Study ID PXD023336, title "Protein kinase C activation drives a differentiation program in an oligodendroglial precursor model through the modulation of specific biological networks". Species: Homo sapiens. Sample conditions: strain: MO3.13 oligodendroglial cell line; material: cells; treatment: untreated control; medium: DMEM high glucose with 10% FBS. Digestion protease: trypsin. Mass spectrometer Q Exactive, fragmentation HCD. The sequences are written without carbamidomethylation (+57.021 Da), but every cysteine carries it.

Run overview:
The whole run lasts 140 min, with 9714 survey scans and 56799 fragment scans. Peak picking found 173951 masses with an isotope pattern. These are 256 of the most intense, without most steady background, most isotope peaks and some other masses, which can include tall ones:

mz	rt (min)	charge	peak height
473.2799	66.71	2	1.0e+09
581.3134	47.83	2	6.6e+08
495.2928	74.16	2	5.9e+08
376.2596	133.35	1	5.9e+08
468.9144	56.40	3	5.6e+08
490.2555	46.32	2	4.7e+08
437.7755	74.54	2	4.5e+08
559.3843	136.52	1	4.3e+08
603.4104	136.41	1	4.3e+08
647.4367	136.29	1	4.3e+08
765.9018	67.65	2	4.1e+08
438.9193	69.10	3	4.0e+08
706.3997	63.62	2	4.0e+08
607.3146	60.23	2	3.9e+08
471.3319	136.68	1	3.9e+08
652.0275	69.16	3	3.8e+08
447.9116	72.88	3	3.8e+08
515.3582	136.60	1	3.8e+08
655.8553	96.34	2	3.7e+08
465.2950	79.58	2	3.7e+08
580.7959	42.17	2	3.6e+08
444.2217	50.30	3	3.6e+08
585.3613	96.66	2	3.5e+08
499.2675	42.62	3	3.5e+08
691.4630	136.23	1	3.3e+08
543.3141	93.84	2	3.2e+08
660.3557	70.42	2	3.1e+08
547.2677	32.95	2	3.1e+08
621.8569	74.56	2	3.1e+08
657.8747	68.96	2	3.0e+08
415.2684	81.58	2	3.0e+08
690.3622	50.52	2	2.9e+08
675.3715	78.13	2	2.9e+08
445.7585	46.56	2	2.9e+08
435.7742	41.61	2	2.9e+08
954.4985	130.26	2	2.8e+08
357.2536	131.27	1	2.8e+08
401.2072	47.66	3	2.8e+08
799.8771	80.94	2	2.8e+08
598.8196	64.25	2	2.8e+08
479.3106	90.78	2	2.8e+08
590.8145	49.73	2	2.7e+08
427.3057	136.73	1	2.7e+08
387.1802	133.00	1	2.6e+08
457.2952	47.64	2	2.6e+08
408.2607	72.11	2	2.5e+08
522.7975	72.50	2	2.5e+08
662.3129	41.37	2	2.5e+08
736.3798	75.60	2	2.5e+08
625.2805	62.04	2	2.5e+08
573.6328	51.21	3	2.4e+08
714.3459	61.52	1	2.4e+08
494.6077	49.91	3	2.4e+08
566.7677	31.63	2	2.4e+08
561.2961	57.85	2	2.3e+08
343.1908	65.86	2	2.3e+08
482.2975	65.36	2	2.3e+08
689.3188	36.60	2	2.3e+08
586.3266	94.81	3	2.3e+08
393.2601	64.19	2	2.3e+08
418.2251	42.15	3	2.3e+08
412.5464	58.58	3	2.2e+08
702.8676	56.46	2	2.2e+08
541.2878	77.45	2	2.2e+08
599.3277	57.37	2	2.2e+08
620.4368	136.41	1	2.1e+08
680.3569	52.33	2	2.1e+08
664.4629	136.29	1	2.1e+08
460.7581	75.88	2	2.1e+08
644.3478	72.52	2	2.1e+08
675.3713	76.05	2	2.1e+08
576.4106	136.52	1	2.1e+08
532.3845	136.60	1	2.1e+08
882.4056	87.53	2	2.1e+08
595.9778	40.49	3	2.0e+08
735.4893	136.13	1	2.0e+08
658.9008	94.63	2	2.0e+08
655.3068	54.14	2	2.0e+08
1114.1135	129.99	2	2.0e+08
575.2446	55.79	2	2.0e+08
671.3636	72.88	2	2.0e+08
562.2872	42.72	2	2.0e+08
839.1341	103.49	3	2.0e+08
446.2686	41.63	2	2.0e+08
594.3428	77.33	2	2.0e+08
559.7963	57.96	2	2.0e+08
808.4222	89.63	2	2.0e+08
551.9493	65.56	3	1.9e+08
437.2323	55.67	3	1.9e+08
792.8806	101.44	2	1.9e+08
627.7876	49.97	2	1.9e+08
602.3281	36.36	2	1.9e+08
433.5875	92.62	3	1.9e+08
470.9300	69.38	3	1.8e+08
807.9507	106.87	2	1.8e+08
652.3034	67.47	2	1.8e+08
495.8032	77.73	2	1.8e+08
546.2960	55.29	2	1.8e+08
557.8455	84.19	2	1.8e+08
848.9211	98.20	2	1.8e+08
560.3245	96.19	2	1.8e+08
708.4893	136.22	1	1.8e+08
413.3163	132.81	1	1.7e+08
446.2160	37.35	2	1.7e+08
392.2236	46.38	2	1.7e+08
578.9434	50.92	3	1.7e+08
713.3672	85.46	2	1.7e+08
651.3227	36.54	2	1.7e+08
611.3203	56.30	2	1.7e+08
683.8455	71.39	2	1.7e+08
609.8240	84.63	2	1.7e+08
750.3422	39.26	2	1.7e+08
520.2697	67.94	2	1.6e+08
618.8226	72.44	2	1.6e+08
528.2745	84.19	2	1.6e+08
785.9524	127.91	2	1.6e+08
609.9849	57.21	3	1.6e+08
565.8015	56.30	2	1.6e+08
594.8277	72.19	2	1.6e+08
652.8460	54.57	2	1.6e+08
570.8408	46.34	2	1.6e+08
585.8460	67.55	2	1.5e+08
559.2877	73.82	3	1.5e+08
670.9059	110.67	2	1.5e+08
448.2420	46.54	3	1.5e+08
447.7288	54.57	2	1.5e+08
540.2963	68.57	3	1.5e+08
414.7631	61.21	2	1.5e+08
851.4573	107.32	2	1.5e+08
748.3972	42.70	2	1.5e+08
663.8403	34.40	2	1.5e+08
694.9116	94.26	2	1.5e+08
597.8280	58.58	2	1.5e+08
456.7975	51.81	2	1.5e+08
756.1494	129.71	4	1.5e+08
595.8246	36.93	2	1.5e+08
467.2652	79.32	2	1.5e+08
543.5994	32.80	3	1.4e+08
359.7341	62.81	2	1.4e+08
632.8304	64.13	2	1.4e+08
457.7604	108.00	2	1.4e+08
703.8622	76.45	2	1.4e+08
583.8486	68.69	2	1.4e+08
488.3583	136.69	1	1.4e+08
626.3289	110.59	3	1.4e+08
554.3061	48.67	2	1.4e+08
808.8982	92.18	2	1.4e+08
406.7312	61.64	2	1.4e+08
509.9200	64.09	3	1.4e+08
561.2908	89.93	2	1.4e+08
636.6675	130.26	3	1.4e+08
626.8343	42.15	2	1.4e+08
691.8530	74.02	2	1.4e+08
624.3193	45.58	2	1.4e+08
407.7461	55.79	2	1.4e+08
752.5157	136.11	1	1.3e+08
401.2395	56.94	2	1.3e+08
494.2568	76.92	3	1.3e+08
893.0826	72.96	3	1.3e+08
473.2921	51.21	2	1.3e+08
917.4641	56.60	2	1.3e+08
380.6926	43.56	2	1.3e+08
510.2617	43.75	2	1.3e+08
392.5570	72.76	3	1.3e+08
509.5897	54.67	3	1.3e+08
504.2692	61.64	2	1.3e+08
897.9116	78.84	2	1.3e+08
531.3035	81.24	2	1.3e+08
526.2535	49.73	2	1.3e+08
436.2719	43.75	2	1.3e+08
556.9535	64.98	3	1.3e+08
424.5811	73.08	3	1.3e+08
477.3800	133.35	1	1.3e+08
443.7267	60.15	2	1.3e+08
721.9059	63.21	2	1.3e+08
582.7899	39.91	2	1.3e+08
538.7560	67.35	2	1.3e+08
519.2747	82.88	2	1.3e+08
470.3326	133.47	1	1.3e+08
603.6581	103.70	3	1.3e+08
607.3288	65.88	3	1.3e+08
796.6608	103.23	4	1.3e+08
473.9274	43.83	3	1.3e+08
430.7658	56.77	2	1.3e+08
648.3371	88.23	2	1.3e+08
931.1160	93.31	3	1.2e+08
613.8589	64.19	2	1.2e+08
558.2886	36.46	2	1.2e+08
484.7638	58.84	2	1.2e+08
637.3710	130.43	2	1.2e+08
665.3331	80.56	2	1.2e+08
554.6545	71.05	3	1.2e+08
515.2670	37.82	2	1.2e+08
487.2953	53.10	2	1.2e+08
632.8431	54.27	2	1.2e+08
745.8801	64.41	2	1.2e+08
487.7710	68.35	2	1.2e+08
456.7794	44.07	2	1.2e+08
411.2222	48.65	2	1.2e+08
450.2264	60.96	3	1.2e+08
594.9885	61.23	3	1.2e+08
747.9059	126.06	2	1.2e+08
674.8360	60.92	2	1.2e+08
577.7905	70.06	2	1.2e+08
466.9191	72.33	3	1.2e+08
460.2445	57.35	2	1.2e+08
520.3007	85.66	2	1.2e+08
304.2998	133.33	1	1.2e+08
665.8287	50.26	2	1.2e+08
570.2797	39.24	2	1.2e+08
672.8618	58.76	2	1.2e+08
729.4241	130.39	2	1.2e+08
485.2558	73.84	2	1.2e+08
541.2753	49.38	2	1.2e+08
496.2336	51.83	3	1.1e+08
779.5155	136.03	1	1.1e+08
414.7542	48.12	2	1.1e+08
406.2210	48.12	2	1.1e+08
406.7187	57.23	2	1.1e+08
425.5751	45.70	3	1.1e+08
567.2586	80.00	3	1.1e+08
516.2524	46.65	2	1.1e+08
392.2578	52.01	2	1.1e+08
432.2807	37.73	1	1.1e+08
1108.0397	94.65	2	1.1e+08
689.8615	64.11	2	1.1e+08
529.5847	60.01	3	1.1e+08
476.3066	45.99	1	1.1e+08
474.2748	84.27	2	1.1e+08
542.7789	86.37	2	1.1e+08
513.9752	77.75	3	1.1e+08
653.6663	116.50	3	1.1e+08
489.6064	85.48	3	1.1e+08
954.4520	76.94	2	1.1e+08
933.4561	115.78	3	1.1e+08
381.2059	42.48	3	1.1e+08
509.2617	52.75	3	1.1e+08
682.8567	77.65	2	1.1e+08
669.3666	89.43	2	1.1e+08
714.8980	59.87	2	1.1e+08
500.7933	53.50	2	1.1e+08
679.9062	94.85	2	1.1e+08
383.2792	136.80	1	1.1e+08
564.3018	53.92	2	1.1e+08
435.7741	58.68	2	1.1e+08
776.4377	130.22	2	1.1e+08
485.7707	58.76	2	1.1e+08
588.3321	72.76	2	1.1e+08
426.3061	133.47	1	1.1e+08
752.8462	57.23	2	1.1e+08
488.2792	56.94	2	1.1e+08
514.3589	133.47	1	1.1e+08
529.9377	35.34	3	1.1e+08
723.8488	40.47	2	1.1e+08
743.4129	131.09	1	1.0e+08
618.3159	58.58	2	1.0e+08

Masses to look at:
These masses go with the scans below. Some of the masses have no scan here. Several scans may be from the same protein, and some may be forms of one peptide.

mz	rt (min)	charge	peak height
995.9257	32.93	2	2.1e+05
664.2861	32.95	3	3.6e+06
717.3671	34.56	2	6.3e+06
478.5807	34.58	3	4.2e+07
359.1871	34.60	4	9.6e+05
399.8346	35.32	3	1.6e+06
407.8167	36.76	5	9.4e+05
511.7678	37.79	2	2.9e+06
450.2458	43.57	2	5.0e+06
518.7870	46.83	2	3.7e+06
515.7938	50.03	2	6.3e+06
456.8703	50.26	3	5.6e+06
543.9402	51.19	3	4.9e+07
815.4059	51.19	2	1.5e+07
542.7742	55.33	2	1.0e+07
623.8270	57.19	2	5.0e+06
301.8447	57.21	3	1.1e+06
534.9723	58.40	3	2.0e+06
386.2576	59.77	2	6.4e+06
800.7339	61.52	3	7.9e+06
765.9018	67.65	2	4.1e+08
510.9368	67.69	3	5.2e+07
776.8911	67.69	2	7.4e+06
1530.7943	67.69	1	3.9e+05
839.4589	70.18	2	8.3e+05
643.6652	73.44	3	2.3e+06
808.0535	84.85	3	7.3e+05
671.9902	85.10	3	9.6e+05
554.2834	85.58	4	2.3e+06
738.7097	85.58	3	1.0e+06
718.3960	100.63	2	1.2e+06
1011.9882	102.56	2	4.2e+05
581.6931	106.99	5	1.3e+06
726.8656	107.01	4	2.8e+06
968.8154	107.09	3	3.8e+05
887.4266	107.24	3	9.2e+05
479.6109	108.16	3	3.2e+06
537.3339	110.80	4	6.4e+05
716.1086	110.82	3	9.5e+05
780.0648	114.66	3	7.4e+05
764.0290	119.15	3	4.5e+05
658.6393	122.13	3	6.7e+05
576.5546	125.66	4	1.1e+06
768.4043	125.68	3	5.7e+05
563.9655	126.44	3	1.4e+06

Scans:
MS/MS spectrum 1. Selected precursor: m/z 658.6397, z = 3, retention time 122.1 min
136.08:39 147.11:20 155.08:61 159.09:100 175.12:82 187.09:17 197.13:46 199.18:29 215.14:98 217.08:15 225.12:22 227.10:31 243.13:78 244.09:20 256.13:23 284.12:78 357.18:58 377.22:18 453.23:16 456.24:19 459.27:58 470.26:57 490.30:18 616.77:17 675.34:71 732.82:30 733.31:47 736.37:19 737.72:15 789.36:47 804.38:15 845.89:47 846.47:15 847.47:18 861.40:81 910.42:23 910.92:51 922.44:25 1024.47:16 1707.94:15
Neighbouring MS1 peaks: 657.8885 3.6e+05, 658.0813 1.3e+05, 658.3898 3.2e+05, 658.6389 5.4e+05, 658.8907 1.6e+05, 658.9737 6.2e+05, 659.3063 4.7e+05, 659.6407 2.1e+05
Fragment ions: no assignments
Shortlist: not identified

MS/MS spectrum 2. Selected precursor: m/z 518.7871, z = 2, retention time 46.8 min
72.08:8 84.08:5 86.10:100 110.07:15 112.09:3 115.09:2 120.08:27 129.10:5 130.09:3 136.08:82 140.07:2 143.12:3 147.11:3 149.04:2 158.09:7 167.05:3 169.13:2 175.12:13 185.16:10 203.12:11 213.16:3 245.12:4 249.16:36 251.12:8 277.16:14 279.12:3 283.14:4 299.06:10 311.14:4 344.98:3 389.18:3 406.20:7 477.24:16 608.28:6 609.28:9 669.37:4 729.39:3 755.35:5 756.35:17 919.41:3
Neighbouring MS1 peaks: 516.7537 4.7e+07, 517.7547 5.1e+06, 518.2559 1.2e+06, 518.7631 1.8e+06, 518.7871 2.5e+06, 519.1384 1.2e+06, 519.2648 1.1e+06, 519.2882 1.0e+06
Fragment ions: no assignments
Shortlist: unknown

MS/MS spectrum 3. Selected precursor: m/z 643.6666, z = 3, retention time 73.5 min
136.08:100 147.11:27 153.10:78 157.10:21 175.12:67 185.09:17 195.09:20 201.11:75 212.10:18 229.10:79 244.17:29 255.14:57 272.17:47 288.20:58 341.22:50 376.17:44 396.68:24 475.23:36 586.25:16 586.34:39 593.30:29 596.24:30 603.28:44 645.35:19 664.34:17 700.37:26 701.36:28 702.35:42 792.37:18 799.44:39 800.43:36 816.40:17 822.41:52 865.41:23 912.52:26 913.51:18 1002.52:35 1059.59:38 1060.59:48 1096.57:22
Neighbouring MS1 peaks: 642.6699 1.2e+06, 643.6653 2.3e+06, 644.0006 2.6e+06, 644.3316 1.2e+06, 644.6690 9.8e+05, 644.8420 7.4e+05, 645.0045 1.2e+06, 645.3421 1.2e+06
Fragment ions:
175.12 y1
272.17 y2
593.30 y5
664.34 y6
822.41 y8
195.09 b2
596.24 b6
255.14 y2-NH3
792.37 b8-H2O
396.68 b8-H2O^2
136.08 imm(Y)
Shortlist:
  GHDASQITLALGTAASYPR (90%)

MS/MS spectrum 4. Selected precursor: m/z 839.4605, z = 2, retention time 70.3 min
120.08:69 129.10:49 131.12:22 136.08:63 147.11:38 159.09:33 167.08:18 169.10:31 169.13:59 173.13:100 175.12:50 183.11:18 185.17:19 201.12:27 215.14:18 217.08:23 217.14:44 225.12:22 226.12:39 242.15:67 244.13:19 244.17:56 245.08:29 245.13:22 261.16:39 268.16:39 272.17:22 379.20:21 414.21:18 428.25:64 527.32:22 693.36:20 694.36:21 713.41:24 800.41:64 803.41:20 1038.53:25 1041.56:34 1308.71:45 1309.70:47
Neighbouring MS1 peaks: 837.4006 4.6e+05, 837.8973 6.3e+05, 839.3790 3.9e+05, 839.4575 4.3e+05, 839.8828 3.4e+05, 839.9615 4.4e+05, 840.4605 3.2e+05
Fragment ions:
175.12 y1
272.17 y2
800.41 y7
1041.56 y9
1308.71 y12
242.15 b2
225.12 b2-NH3
268.16 int PAV
1309.70 y12 13C
Shortlist:
  LQQPAVLQPLASCPR (90%)

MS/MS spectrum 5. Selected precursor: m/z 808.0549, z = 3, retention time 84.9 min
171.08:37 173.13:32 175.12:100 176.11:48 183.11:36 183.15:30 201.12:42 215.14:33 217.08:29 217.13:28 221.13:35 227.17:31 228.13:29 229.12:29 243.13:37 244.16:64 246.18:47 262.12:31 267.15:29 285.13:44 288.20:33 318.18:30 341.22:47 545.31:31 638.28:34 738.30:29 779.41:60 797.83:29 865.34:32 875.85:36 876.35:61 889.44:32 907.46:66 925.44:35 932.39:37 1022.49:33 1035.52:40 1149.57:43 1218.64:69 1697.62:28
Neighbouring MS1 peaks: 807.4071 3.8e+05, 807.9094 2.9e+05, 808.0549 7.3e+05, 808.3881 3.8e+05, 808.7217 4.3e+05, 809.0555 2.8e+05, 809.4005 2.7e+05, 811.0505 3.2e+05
Fragment ions:
246.18 y2
173.13 y3^2
779.41 y13^2
865.34 b7
875.85 b14^2
932.39 b15^2
215.14 y4-NH3^2
221.13 a2
876.35 b14^2 13C
Shortlist:
  FTDCGHFQNTEFHELITVVK (90%)

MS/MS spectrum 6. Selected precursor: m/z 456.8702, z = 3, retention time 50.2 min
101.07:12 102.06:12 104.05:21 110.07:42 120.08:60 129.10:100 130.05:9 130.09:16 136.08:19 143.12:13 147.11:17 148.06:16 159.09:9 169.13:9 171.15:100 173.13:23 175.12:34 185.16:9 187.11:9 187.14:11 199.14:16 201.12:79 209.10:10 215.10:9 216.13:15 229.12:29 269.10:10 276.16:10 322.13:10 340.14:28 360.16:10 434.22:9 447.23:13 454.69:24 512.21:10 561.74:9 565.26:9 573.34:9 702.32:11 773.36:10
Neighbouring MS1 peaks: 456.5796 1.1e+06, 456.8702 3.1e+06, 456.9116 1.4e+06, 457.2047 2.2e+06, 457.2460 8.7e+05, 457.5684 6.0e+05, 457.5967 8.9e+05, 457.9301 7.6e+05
Fragment ions:
148.06 y1
276.16 y2
434.22 y4
565.26 y5
702.32 y6
773.36 y7
199.14 b2
130.05 y1-H2O
209.10 y4-NH3^2
171.15 a2
340.14 int MAH
102.06 imm(E)
104.05 imm(M)
110.07 imm(H)
Shortlist:
  VVDLMAHMASKE with a calcium ion in place of two protons (+37.947 Da) (unlocalised) (75%)

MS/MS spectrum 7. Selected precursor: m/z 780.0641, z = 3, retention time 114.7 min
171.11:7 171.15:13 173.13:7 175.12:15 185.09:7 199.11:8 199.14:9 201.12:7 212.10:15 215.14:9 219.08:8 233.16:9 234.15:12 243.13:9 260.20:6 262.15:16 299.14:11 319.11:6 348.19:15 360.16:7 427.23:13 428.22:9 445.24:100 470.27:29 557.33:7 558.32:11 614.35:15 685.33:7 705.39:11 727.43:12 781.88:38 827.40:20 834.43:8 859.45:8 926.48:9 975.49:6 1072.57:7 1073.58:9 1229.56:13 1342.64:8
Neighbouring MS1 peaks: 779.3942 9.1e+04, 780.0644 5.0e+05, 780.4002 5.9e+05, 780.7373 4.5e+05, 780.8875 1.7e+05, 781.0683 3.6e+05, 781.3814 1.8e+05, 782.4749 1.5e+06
Fragment ions:
234.15 y2
348.19 y3
445.24 y4
558.32 y5
705.39 y6
834.43 y7
557.33 b5
614.35 b6
727.43 b7
1073.58 b10
428.22 y4-NH3
171.11 int LG
173.13 int SL-CO
201.12 int SL
212.10 int PN
215.14 int LE-CO
243.13 int LE
299.14 int PNS
319.11 int SCA
Shortlist:
  KLDSLGLCSVSCALEFIPNSK (99%)

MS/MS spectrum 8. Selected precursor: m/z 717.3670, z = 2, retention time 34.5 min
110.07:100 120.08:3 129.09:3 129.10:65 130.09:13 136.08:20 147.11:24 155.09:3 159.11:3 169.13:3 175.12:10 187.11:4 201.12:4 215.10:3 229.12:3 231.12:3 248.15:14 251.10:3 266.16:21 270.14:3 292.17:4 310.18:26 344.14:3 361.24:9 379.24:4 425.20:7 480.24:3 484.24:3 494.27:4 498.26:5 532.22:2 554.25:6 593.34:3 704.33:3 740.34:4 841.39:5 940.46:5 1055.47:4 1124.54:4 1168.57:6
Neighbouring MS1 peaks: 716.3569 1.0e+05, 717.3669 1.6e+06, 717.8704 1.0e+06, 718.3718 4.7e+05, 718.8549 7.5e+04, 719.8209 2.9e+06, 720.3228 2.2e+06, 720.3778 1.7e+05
Fragment ions:
147.11 y1
310.18 y2
425.20 y3
554.25 y4
740.34 y6
841.39 y7
940.46 y8
1055.47 y9
1168.57 y10
266.16 b2
379.24 b3
494.27 b4
593.34 b5
1124.54 b10
129.10 y1-H2O
130.09 y1-NH3
292.17 y2-H2O
248.15 b2-H2O
361.24 b3-H2O
159.11 int SV-CO
187.11 int SV
201.12 int VT
215.10 int DV
229.12 int LD
344.14 int VED
110.07 imm(H)
136.08 imm(Y)
Shortlist:
  HKLDVTSVEDYK (99%)

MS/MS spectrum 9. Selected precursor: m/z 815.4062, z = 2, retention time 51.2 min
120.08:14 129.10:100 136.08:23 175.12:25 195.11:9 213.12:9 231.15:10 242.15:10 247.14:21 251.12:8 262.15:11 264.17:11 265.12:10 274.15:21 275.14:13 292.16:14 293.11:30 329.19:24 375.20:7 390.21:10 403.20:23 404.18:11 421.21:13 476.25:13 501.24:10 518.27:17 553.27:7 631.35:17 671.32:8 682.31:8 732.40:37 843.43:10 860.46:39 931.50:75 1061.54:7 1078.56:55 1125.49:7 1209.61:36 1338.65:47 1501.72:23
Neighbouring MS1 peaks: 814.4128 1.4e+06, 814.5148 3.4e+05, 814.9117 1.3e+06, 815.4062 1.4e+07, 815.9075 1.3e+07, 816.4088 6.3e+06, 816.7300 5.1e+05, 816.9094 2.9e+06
Fragment ions:
175.12 y1
262.15 y2
390.21 y3
518.27 y4
631.35 y5
732.40 y6
860.46 y7
931.50 y8
1078.56 y9
1209.61 y10
1338.65 y11
1501.72 y12
292.16 b2
421.21 b3
501.24 y4-NH3
843.43 y7-NH3
1061.54 y9-NH3
274.15 b2-H2O
275.14 b2-NH3
403.20 b3-H2O
404.18 b3-NH3
264.17 a2
242.15 int LQ
265.12 int YE-CO
293.11 int YE
120.08 imm(F)
136.08 imm(Y)
Shortlist:
  KYEMFAQTLQQSR (99%)

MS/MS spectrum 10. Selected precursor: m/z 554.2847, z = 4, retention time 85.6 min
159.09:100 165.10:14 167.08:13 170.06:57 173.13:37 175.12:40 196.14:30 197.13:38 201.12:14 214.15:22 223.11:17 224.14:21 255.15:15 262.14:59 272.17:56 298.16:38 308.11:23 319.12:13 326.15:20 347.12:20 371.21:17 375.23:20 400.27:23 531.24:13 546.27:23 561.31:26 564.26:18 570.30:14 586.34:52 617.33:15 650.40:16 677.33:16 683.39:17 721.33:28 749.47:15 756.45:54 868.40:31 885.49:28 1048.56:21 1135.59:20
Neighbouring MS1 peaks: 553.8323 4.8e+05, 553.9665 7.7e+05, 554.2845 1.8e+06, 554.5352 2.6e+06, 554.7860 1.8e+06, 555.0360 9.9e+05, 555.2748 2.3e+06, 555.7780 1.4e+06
Fragment ions:
175.12 y1
272.17 y2
400.27 y3
586.34 y4
756.45 y6
255.15 b4^2
298.16 b2-NH3
326.15 int PPM
159.09 imm(W)
Shortlist:
  WKPPMIDNPSYQGIWKPR at M+1 (85%)
Likely co-fragmented peptide: QLFCWIDK, 2+, precursor 555.28. Ions: y2 262.14, y3 375.23, y4 561.31, y5 721.33, y6 868.40

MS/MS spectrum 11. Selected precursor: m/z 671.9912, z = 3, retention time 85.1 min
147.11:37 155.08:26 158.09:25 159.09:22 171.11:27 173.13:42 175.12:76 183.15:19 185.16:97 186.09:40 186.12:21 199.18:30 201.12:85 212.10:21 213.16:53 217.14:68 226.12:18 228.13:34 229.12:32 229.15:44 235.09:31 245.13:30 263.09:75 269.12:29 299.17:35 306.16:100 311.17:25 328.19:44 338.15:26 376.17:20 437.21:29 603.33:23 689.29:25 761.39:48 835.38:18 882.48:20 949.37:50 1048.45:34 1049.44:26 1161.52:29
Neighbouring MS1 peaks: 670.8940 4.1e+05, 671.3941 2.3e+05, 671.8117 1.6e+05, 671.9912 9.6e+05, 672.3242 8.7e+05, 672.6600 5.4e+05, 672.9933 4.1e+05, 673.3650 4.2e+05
Fragment ions:
175.12 y1
306.16 y2
689.29 y5
949.37 y7
1048.45 y8
1161.52 y9
213.16 b2
328.19 b3
158.09 y1-NH3
835.38 y16-NH3^2
185.16 a2
212.10 int PGG
226.12 int APG
269.12 int PGGG
Shortlist:
  VLDAPGGGSVLVMEHMDMR (90%)

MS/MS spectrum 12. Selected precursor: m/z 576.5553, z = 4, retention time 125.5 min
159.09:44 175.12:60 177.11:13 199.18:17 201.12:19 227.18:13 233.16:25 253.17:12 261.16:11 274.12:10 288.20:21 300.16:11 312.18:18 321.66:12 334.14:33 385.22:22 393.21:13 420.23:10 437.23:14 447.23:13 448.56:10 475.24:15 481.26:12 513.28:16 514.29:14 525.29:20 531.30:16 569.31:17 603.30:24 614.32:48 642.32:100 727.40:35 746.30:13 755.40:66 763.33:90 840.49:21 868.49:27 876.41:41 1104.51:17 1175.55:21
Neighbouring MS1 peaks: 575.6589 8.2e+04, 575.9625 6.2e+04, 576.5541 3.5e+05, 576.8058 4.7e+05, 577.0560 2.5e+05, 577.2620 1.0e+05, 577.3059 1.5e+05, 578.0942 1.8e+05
Fragment ions:
175.12 y1
312.18 y2
475.24 y3
603.30 y4
763.33 y5
876.41 y6
1175.55 y9
385.22 b3
513.28 b4
642.32 b5
321.66 b5^2
755.40 b6
868.49 b7
746.30 y5-NH3
253.17 b2-NH3
614.32 a5
727.40 a6
840.49 a7
199.18 int LI-CO
227.18 int LI
233.16 int LF-CO
261.16 int LF
274.12 int LC
334.14 int FAD
447.23 int LFAD
Shortlist:
  LRDQELILFADLLCQYHR (99%)

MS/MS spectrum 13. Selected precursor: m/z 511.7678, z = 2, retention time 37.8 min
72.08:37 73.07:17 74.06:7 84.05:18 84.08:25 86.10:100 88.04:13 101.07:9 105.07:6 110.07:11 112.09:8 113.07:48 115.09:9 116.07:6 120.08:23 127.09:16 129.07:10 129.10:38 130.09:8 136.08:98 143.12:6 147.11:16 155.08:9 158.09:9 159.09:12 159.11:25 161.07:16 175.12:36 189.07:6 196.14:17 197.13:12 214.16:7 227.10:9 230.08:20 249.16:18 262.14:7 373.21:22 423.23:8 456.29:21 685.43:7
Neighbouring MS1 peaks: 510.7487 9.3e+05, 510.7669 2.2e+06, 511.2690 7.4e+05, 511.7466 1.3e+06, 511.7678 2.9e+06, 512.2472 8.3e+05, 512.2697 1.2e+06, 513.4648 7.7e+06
Fragment ions:
175.12 y1
423.23 y3
158.09 y1-NH3
101.07 a1
214.16 a2
72.08 imm(V)
74.06 imm(T)
84.05 imm(Q-NH3)
86.10 imm(L/I)
88.04 imm(D)
112.09 imm(R-NH3)
120.08 imm(F)
Shortlist:
  QIGSVDTFR (55%)

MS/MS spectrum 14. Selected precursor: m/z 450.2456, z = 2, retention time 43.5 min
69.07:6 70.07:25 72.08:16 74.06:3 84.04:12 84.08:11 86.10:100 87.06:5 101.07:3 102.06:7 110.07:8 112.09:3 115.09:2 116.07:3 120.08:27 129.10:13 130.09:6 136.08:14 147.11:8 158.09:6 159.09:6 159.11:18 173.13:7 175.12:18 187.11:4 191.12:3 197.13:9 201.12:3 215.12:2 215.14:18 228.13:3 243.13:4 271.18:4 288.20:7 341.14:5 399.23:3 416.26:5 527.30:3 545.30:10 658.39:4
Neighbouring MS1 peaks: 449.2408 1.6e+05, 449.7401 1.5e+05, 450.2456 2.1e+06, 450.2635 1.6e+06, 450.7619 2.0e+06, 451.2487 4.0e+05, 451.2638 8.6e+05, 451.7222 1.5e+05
Fragment ions: no assignments
Shortlist: no reliable match

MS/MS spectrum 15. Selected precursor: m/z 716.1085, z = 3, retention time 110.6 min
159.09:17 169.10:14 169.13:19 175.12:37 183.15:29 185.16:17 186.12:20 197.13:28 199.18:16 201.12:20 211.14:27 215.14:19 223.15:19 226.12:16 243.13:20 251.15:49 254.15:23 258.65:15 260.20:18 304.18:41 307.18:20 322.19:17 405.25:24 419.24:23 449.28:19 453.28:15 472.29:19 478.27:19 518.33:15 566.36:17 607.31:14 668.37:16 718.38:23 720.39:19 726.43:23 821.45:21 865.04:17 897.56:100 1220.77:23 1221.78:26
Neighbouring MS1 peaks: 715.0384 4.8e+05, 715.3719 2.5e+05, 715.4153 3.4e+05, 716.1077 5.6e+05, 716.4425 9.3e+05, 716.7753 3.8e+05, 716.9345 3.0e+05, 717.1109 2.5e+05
Fragment ions:
175.12 y1
472.29 y4
897.56 y8
449.28 y8^2
1220.77 y11
251.15 b2
322.19 b3
419.24 b4
258.65 b5^2
307.18 b6^2
726.43 b7
304.18 b3-H2O
223.15 a2
169.10 int AP
183.15 int PL-CO
201.12 int LS
211.14 int PL
405.25 int PPPL
518.33 int PPPLL
1221.78 y11 13C
Shortlist:
  HLAPPPLLSPLLPSIKPTVR (99%)

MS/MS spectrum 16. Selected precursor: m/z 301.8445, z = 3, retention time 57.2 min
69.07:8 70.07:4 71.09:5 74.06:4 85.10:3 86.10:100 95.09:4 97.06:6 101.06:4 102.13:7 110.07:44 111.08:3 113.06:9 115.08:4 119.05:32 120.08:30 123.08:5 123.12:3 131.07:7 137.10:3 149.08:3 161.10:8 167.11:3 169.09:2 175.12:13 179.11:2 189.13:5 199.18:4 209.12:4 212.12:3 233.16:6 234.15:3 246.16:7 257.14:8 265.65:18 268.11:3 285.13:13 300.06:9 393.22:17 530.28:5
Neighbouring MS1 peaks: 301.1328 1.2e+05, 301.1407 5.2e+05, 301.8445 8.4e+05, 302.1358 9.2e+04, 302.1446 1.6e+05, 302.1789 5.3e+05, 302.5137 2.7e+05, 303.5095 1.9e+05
Fragment ions:
175.12 y1
246.16 y2
393.22 y3
530.28 y4
265.65 y4^2
199.18 a2
257.14 int FH-CO
285.13 int FH
86.10 imm(L/I)
110.07 imm(H)
120.08 imm(F)
Shortlist:
  ILFHFAR (99%)

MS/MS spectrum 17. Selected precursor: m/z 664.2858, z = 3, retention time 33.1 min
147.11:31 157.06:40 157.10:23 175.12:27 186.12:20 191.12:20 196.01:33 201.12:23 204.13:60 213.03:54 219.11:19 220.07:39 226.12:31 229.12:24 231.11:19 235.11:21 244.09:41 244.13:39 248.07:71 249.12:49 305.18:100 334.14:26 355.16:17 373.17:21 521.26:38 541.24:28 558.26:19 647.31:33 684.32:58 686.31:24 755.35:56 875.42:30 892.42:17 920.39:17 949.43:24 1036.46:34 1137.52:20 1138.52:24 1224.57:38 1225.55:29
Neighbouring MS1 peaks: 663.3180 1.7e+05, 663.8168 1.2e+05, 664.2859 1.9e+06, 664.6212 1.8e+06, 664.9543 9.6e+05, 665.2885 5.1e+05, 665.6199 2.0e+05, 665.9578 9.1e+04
Fragment ions:
147.11 y1
204.13 y2
305.18 y3
521.26 y5
684.32 y6
755.35 y7
892.42 y8
949.43 y9
1036.46 y10
1137.52 y11
686.31 y13^2
248.07 b2
186.12 y2-H2O
220.07 a2
157.10 int GV
201.12 int VE-CO
226.12 int SGV-H2O
229.12 int VE
235.11 int FS
244.13 int SGV
373.17 int SGVE
1138.52 y11 13C
Shortlist:
  SCSGVEFSTSGHAYTDTGK (99%)

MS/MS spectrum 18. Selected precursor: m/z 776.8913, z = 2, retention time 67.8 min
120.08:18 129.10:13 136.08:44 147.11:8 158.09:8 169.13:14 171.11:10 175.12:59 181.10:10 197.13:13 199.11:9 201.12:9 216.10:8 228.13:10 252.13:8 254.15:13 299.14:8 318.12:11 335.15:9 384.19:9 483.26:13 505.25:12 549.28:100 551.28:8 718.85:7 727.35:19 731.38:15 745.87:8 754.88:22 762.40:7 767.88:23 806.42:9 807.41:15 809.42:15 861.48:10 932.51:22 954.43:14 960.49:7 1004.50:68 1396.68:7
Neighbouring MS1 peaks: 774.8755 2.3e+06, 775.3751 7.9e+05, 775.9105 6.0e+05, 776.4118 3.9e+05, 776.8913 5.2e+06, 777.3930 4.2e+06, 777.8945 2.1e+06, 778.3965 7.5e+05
Fragment ions:
175.12 y1
335.15 y2
549.28 y4
727.35 y13^2
197.13 b2
483.26 b5
1004.50 b10
158.09 y1-NH3
318.12 y2-NH3
954.43 y8-NH3
718.85 y13-NH3^2
169.13 a2
767.88 parent-H2O^2
171.11 int PT-CO
181.10 int PT-H2O
199.11 int PT
384.19 int PTAN
Shortlist:
  VPTANVSVVDLTCR and a sodium ion in place of a proton (+21.982 Da), position not fixed by the fragments (40%)

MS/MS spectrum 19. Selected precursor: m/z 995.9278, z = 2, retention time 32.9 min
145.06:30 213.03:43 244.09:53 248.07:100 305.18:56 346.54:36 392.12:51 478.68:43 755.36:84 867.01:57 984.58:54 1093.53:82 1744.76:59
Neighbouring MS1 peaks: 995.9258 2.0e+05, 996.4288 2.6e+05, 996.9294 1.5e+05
The same neutral mass as scan 17, at another charge and at about the same time. The peaks in common include that scan's b2, y3 and y7.
Fragment ions:
305.18 y3
755.36 y7
248.07 b2
392.12 b4
Shortlist:
  SCSGVEFSTSGHAYTDTGK (60%)

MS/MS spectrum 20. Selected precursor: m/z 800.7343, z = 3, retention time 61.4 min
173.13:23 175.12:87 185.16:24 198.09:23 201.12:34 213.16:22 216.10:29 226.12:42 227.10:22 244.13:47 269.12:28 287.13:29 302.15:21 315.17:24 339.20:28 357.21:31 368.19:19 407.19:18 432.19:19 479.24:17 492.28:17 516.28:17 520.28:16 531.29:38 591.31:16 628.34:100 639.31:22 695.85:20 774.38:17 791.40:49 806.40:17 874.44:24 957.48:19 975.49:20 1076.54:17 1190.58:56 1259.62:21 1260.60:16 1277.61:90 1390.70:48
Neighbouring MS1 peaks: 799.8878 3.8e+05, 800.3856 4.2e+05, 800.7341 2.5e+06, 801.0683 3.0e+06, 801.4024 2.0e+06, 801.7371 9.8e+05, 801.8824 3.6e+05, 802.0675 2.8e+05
Fragment ions:
175.12 y1
957.48 y18^2
213.16 b2
357.21 b4
339.20 b4-H2O
185.16 a2
Shortlist:
  LVSGEPGGAVTIQCHYAPSSVNR at M+1 (40%)

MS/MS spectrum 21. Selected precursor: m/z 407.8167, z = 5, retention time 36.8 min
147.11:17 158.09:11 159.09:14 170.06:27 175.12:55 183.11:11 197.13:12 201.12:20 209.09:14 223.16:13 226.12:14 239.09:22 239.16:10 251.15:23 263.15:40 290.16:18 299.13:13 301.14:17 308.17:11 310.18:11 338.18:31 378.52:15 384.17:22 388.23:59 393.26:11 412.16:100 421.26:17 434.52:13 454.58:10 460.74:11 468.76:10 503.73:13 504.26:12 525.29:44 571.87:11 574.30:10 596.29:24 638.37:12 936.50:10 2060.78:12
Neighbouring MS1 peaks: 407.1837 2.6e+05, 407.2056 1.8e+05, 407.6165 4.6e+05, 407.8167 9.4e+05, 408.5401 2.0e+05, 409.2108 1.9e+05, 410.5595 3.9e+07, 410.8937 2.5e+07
Fragment ions:
175.12 y1
388.23 y4
525.29 y5
263.15 y5^2
638.37 y6
936.50 y9
468.76 y9^2
158.09 y1-NH3
412.16 b3-H2O
596.29 b5-H2O
183.11 int SL-H2O
201.12 int SL
223.16 int HL-CO
251.15 int HL
299.13 int PNS
308.17 int LHG
338.18 int SLH
Shortlist:
  EYHLAINKEPNSLHGGVR at M+1 (90%)

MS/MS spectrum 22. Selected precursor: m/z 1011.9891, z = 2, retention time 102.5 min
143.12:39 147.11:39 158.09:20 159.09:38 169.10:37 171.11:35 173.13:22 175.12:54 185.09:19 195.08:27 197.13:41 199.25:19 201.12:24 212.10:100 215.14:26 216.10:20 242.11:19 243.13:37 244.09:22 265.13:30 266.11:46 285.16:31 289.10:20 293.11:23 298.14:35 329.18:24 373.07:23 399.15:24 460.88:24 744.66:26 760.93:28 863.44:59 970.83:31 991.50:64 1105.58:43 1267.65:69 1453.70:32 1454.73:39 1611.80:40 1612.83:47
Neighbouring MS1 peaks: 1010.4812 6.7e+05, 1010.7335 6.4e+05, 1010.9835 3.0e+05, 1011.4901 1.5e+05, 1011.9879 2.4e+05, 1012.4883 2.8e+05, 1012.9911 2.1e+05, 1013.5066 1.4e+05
Fragment ions:
175.12 y1
863.44 y7
991.50 y8
1267.65 y10
1453.70 y11
1611.80 y13
212.10 b2
158.09 y1-NH3
195.08 b2-NH3
265.13 b3-H2O
266.11 b3-NH3
169.10 int PA
173.13 int SL-CO
201.12 int SL
216.10 int QS
289.10 int CQ
298.14 int PAE
159.09 imm(W)
Shortlist:
  NPAEGTWYIQSLCQSLR (90%)

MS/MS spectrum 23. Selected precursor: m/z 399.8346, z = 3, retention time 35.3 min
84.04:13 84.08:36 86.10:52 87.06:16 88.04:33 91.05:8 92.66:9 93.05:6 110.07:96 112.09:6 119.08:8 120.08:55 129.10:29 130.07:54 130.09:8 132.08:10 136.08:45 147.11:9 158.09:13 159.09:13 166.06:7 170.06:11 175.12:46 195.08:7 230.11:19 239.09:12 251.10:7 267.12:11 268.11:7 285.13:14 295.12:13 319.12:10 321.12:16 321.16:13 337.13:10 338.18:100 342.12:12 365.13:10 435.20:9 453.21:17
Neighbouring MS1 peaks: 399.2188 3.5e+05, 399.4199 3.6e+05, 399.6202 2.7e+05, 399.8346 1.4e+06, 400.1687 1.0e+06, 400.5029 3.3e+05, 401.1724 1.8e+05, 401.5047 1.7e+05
Fragment ions:
175.12 y1
338.18 y2
453.21 y3
158.09 y1-NH3
321.16 y2-NH3
435.20 y3-H2O
87.06 a1
285.13 int FH
88.04 imm(D)
110.07 imm(H)
112.09 imm(R-NH3)
120.08 imm(F)
136.08 imm(Y)
159.09 imm(W)
Shortlist:
  NFHCWDYR (90%)

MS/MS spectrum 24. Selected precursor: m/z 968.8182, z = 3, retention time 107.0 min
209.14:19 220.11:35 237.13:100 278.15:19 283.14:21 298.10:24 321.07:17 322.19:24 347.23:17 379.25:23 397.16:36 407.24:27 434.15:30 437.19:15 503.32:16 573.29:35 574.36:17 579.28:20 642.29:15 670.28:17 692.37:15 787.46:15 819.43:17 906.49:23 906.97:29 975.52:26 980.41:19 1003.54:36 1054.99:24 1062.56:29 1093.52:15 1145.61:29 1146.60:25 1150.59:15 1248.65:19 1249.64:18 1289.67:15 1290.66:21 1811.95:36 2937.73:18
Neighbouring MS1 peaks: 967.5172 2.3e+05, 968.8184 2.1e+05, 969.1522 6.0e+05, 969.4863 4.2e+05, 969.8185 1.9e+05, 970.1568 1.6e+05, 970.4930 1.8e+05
Fragment ions:
278.15 y2
1811.95 y16
906.49 y16^2
237.13 b2
397.16 b3
670.28 b5
980.41 b7
209.14 a2
434.15 int CCL
437.19 int CLY
Shortlist:
  VHCCLYFIPATGHSLRPLDIEFMK (90%)

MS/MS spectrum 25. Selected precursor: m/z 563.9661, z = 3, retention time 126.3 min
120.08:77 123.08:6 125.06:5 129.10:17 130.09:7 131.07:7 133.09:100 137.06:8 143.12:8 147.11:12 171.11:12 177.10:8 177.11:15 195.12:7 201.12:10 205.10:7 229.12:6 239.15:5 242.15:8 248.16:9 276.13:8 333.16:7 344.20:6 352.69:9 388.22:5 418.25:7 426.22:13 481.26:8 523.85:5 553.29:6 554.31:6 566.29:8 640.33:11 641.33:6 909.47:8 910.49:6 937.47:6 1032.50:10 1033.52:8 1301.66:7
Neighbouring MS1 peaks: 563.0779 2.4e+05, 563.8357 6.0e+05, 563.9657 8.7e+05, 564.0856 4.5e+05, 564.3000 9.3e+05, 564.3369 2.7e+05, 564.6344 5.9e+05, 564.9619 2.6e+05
Fragment ions:
147.11 y1
248.16 y2
553.29 y5
640.33 y6
1032.50 y9
566.29 y10^2
1301.66 y12
171.11 b2
937.47 b9
129.10 y1-H2O
130.09 y1-NH3
388.22 y4-H2O
1033.52 b10-NH3
143.12 a2
242.15 int AGL
276.13 int GFA
333.16 int GFAG
120.08 imm(F)
Shortlist:
  LGFAGLVQEISFGTTK plus a sodium ion in place of a proton (+21.982 Da), site not determined (90%)

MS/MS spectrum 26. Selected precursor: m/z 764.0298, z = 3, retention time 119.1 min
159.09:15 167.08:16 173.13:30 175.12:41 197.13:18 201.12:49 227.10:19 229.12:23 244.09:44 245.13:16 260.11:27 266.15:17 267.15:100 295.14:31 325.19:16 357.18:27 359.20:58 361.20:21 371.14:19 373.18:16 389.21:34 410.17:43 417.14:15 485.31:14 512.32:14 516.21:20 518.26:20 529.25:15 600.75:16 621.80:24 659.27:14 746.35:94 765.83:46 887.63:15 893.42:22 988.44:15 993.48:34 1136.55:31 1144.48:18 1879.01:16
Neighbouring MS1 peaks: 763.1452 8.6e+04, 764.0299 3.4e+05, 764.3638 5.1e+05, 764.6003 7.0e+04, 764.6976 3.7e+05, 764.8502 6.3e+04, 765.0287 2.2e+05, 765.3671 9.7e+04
Fragment ions:
389.21 y4
518.26 y5
746.35 y7
893.42 y8
1136.55 y10
295.14 b2
410.17 b3
267.15 a2
244.09 int EGG
357.18 int DLQ
Shortlist:
  FFDLQMQMLDKFPMEGGQK (90%)

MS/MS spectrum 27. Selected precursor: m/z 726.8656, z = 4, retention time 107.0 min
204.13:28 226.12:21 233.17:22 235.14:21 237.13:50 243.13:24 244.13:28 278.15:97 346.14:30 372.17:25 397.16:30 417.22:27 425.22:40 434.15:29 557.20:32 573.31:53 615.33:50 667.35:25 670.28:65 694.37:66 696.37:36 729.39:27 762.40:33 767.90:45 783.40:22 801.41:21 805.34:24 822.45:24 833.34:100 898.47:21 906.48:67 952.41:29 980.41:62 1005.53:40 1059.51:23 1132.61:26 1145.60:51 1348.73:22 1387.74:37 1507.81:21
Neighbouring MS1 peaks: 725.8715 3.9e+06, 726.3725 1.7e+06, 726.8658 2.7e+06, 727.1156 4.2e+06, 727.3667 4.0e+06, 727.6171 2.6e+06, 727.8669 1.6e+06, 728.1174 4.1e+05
Same neutral mass as scan 24, in a different charge state and at about the same time. Shared peaks include scan 24's b2, b3, b5, b7, y2 and y16^2.
Fragment ions:
278.15 y2
425.22 y3
667.35 y5
1348.73 y11
906.48 y16^2
237.13 b2
397.16 b3
557.20 b4
670.28 b5
833.34 b6
980.41 b7
952.41 a7
243.13 int IE
434.15 int CCL
Shortlist:
  VHCCLYFIPATGHSLRPLDIEFMK (99%)

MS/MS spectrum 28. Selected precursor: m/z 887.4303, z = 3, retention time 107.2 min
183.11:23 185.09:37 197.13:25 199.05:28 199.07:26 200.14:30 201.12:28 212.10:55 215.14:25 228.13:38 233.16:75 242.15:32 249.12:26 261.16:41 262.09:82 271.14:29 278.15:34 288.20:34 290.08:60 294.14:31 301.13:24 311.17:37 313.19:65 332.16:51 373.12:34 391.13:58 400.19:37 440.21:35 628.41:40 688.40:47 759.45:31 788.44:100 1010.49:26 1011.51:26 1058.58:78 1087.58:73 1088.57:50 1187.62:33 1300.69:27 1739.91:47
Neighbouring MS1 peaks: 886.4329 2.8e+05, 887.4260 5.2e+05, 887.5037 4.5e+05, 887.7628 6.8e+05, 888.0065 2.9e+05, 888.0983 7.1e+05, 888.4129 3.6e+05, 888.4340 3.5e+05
Fragment ions:
288.20 y2
628.41 y5
788.44 y6
1058.58 y9
1187.62 y10
1739.91 y15
290.08 b2
391.13 b3
1011.51 y17-H2O^2
373.12 b3-H2O
262.09 a2
271.14 int GNV
440.21 int PNID
Shortlist:
  CETMVYHPNIDLEGNVCLNILR (90%)

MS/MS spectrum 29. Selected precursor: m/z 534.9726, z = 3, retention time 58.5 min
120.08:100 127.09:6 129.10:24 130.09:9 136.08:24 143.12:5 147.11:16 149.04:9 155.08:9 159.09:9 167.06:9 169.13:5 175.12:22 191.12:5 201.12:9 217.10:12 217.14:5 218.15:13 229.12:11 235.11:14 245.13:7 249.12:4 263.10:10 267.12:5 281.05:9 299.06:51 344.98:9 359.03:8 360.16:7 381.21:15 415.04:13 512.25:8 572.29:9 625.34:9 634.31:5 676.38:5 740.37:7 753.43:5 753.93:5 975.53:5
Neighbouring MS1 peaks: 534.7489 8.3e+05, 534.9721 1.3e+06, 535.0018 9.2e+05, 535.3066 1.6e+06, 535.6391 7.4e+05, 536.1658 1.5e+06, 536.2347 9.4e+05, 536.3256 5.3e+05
Fragment ions:
175.12 y1
572.29 y5
753.43 y13^2
155.08 b2
127.09 a2
159.09 imm(W)
753.93 y13^2 13C
Shortlist:
  PGPWRPLVKPGGWR (75%)

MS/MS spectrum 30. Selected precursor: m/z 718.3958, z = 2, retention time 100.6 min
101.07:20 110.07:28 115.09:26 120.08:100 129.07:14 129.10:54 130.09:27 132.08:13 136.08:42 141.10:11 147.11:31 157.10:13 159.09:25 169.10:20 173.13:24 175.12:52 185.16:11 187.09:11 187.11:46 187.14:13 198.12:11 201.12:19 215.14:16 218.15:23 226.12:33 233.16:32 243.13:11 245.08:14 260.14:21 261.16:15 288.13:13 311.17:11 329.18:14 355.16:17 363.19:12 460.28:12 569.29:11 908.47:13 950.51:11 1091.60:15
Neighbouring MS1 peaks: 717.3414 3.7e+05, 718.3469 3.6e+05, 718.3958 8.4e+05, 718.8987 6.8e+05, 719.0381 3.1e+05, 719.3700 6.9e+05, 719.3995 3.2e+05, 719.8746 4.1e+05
Fragment ions:
147.11 y1
218.15 y2
460.28 y4
950.51 y8
261.16 b2
129.10 y1-H2O
130.09 y1-NH3
201.12 y2-NH3
329.18 y3-H2O
233.16 a2
355.16 int PQE
569.29 int PQETL
101.07 imm(Q)
120.08 imm(F)
Shortlist:
  LFPQETLFLEAK (90%)

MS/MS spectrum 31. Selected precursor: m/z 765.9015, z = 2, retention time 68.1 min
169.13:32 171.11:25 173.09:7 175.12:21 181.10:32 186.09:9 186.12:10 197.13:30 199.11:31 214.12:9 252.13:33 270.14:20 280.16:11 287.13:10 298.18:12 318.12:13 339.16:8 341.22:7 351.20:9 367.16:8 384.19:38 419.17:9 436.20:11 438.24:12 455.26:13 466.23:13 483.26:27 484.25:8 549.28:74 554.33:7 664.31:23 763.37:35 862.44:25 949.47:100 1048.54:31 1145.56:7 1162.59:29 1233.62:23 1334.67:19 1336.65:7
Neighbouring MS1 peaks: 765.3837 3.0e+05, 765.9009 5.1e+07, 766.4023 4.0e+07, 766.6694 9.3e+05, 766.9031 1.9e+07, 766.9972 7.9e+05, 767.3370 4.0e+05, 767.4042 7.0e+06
Fragment ions:
175.12 y1
436.20 y3
549.28 y4
664.31 y5
763.37 y6
862.44 y7
949.47 y8
1048.54 y9
1162.59 y10
1233.62 y11
1334.67 y12
197.13 b2
298.18 b3
483.26 b5
318.12 y2-NH3
419.17 y3-NH3
1145.56 y10-NH3
280.16 b3-H2O
351.20 b4-H2O
466.23 b5-NH3
169.13 a2
455.26 a5
171.11 int PT-CO
173.09 int TA
181.10 int PT-H2O
186.09 int AN
186.12 int NV-CO
199.11 int PT
214.12 int NV
252.13 int PTA-H2O
270.14 int PTA
287.13 int TAN
384.19 int PTAN
Shortlist:
  VPTANVSVVDLTCR (99%)

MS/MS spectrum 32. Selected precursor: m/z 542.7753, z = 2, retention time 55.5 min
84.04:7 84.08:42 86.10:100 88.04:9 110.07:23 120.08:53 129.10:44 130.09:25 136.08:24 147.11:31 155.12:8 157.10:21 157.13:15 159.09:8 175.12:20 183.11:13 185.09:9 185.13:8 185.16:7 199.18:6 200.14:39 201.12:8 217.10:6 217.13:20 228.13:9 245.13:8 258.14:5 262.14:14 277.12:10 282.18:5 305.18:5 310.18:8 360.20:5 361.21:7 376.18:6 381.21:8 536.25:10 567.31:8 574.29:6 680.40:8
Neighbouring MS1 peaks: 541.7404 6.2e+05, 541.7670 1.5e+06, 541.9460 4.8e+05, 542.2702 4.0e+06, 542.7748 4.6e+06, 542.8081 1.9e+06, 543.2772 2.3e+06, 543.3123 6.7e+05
Fragment ions:
147.11 y1
305.18 y3
536.25 b5
129.10 y1-H2O
130.09 y1-NH3
200.14 y2-H2O
201.12 y2-NH3
84.04 a1
84.08 imm(K-NH3)
86.10 imm(L/I)
110.07 imm(H)
Shortlist:
  [-17.0265]-QSLSHMLSAK (65%)

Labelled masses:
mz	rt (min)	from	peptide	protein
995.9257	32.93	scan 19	SCSGVEFSTSGHAYTDTGK (uncertain)	VDAC3, if the peptide is right
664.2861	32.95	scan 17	SCSGVEFSTSGHAYTDTGK	VDAC3
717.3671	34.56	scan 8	HKLDVTSVEDYK	CCT5
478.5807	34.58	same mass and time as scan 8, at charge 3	HKLDVTSVEDYK	CCT5
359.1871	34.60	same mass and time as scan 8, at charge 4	HKLDVTSVEDYK	CCT5
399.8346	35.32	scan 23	NFHCWDYR	RABGGTA
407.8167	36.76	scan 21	EYHLAINKEPNSLHGGVR at M+1	GALM
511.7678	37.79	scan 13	QIGSVDTFR (uncertain)	NEU1, if the peptide is right
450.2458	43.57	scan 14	unassigned	-
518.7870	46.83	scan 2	unassigned	-
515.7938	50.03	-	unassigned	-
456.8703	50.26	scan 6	VVDLMAHMASKE with a calcium ion in place of two protons (+37.947 Da) (unlocalised) (uncertain)	GAPDH, if the peptide is right
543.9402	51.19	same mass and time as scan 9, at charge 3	KYEMFAQTLQQSR	VCP
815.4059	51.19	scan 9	KYEMFAQTLQQSR	VCP
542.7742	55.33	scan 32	[-17.0265]-QSLSHMLSAK (uncertain)	COPB1, if the peptide is right
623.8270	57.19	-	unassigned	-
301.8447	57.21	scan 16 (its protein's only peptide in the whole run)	ILFHFAR	GGA1 (rests on one peptide)
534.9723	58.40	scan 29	PGPWRPLVKPGGWR (uncertain)	EIF3A, if the peptide is right
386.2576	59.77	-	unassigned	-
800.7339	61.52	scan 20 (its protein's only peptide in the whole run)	LVSGEPGGAVTIQCHYAPSSVNR at M+1 (only a guess)	FCAMR (or a close relative), if the peptide is right (rests on one peptide)
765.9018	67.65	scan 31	VPTANVSVVDLTCR	GAPDH
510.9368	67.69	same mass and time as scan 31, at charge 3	VPTANVSVVDLTCR	GAPDH
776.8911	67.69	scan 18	VPTANVSVVDLTCR with a sodium ion in place of a proton (+21.982 Da) (unlocalised) (only a guess)	GAPDH, if the peptide is right
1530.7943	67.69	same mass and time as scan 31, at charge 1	VPTANVSVVDLTCR	GAPDH
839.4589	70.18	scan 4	LQQPAVLQPLASCPR	RABGGTA
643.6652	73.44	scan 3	GHDASQITLALGTAASYPR	NELFCD
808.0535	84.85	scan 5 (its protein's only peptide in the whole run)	FTDCGHFQNTEFHELITVVK	RBBP9 (rests on one peptide)
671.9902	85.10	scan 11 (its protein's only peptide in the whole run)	VLDAPGGGSVLVMEHMDMR	FN3KRP (rests on one peptide)
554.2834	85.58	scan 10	WKPPMIDNPSYQGIWKPR at M+1	CANX
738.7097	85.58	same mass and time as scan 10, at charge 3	WKPPMIDNPSYQGIWKPR at M+1	CANX
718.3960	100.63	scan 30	LFPQETLFLEAK	FAF1
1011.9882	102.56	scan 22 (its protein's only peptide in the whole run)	NPAEGTWYIQSLCQSLR	CASP8 (rests on one peptide)
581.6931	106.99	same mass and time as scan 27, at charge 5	VHCCLYFIPATGHSLRPLDIEFMK	SEPTIN9
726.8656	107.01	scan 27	VHCCLYFIPATGHSLRPLDIEFMK	SEPTIN9
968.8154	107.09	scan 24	VHCCLYFIPATGHSLRPLDIEFMK	SEPTIN9
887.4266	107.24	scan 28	CETMVYHPNIDLEGNVCLNILR	UBE2M
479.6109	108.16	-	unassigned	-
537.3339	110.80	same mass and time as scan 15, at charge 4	HLAPPPLLSPLLPSIKPTVR	MDC1
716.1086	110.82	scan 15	HLAPPPLLSPLLPSIKPTVR	MDC1
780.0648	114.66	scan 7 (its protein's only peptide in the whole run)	KLDSLGLCSVSCALEFIPNSK	TACO1 (rests on one peptide)
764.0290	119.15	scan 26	FFDLQMQMLDKFPMEGGQK	SH3PXD2B
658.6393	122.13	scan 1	unassigned	-
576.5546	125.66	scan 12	LRDQELILFADLLCQYHR	MDC1
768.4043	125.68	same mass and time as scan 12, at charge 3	LRDQELILFADLLCQYHR	MDC1
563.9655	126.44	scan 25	LGFAGLVQEISFGTTK, carrying a sodium ion in place of a proton (+21.982 Da) at an undetermined site	CCT5

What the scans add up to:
- Scans 4 and 23: 2 peptides of Geranylgeranyl transferase type-2 subunit alpha (RABGGTA, Q92696). These scans cover residues 142-149 and 520-534 of its 567 residues.
- Scans 8 and 25: 2 peptides of T-complex protein 1 subunit epsilon (CCT5, P48643). These scans cover residues 264-275 and 353-368 of its 541 residues.
- Scans 12 and 15: 2 peptides of Mediator of DNA damage checkpoint protein 1 (MDC1, Q14676). These scans cover residues 115-132 and 1060-1079 of its 2089 residues.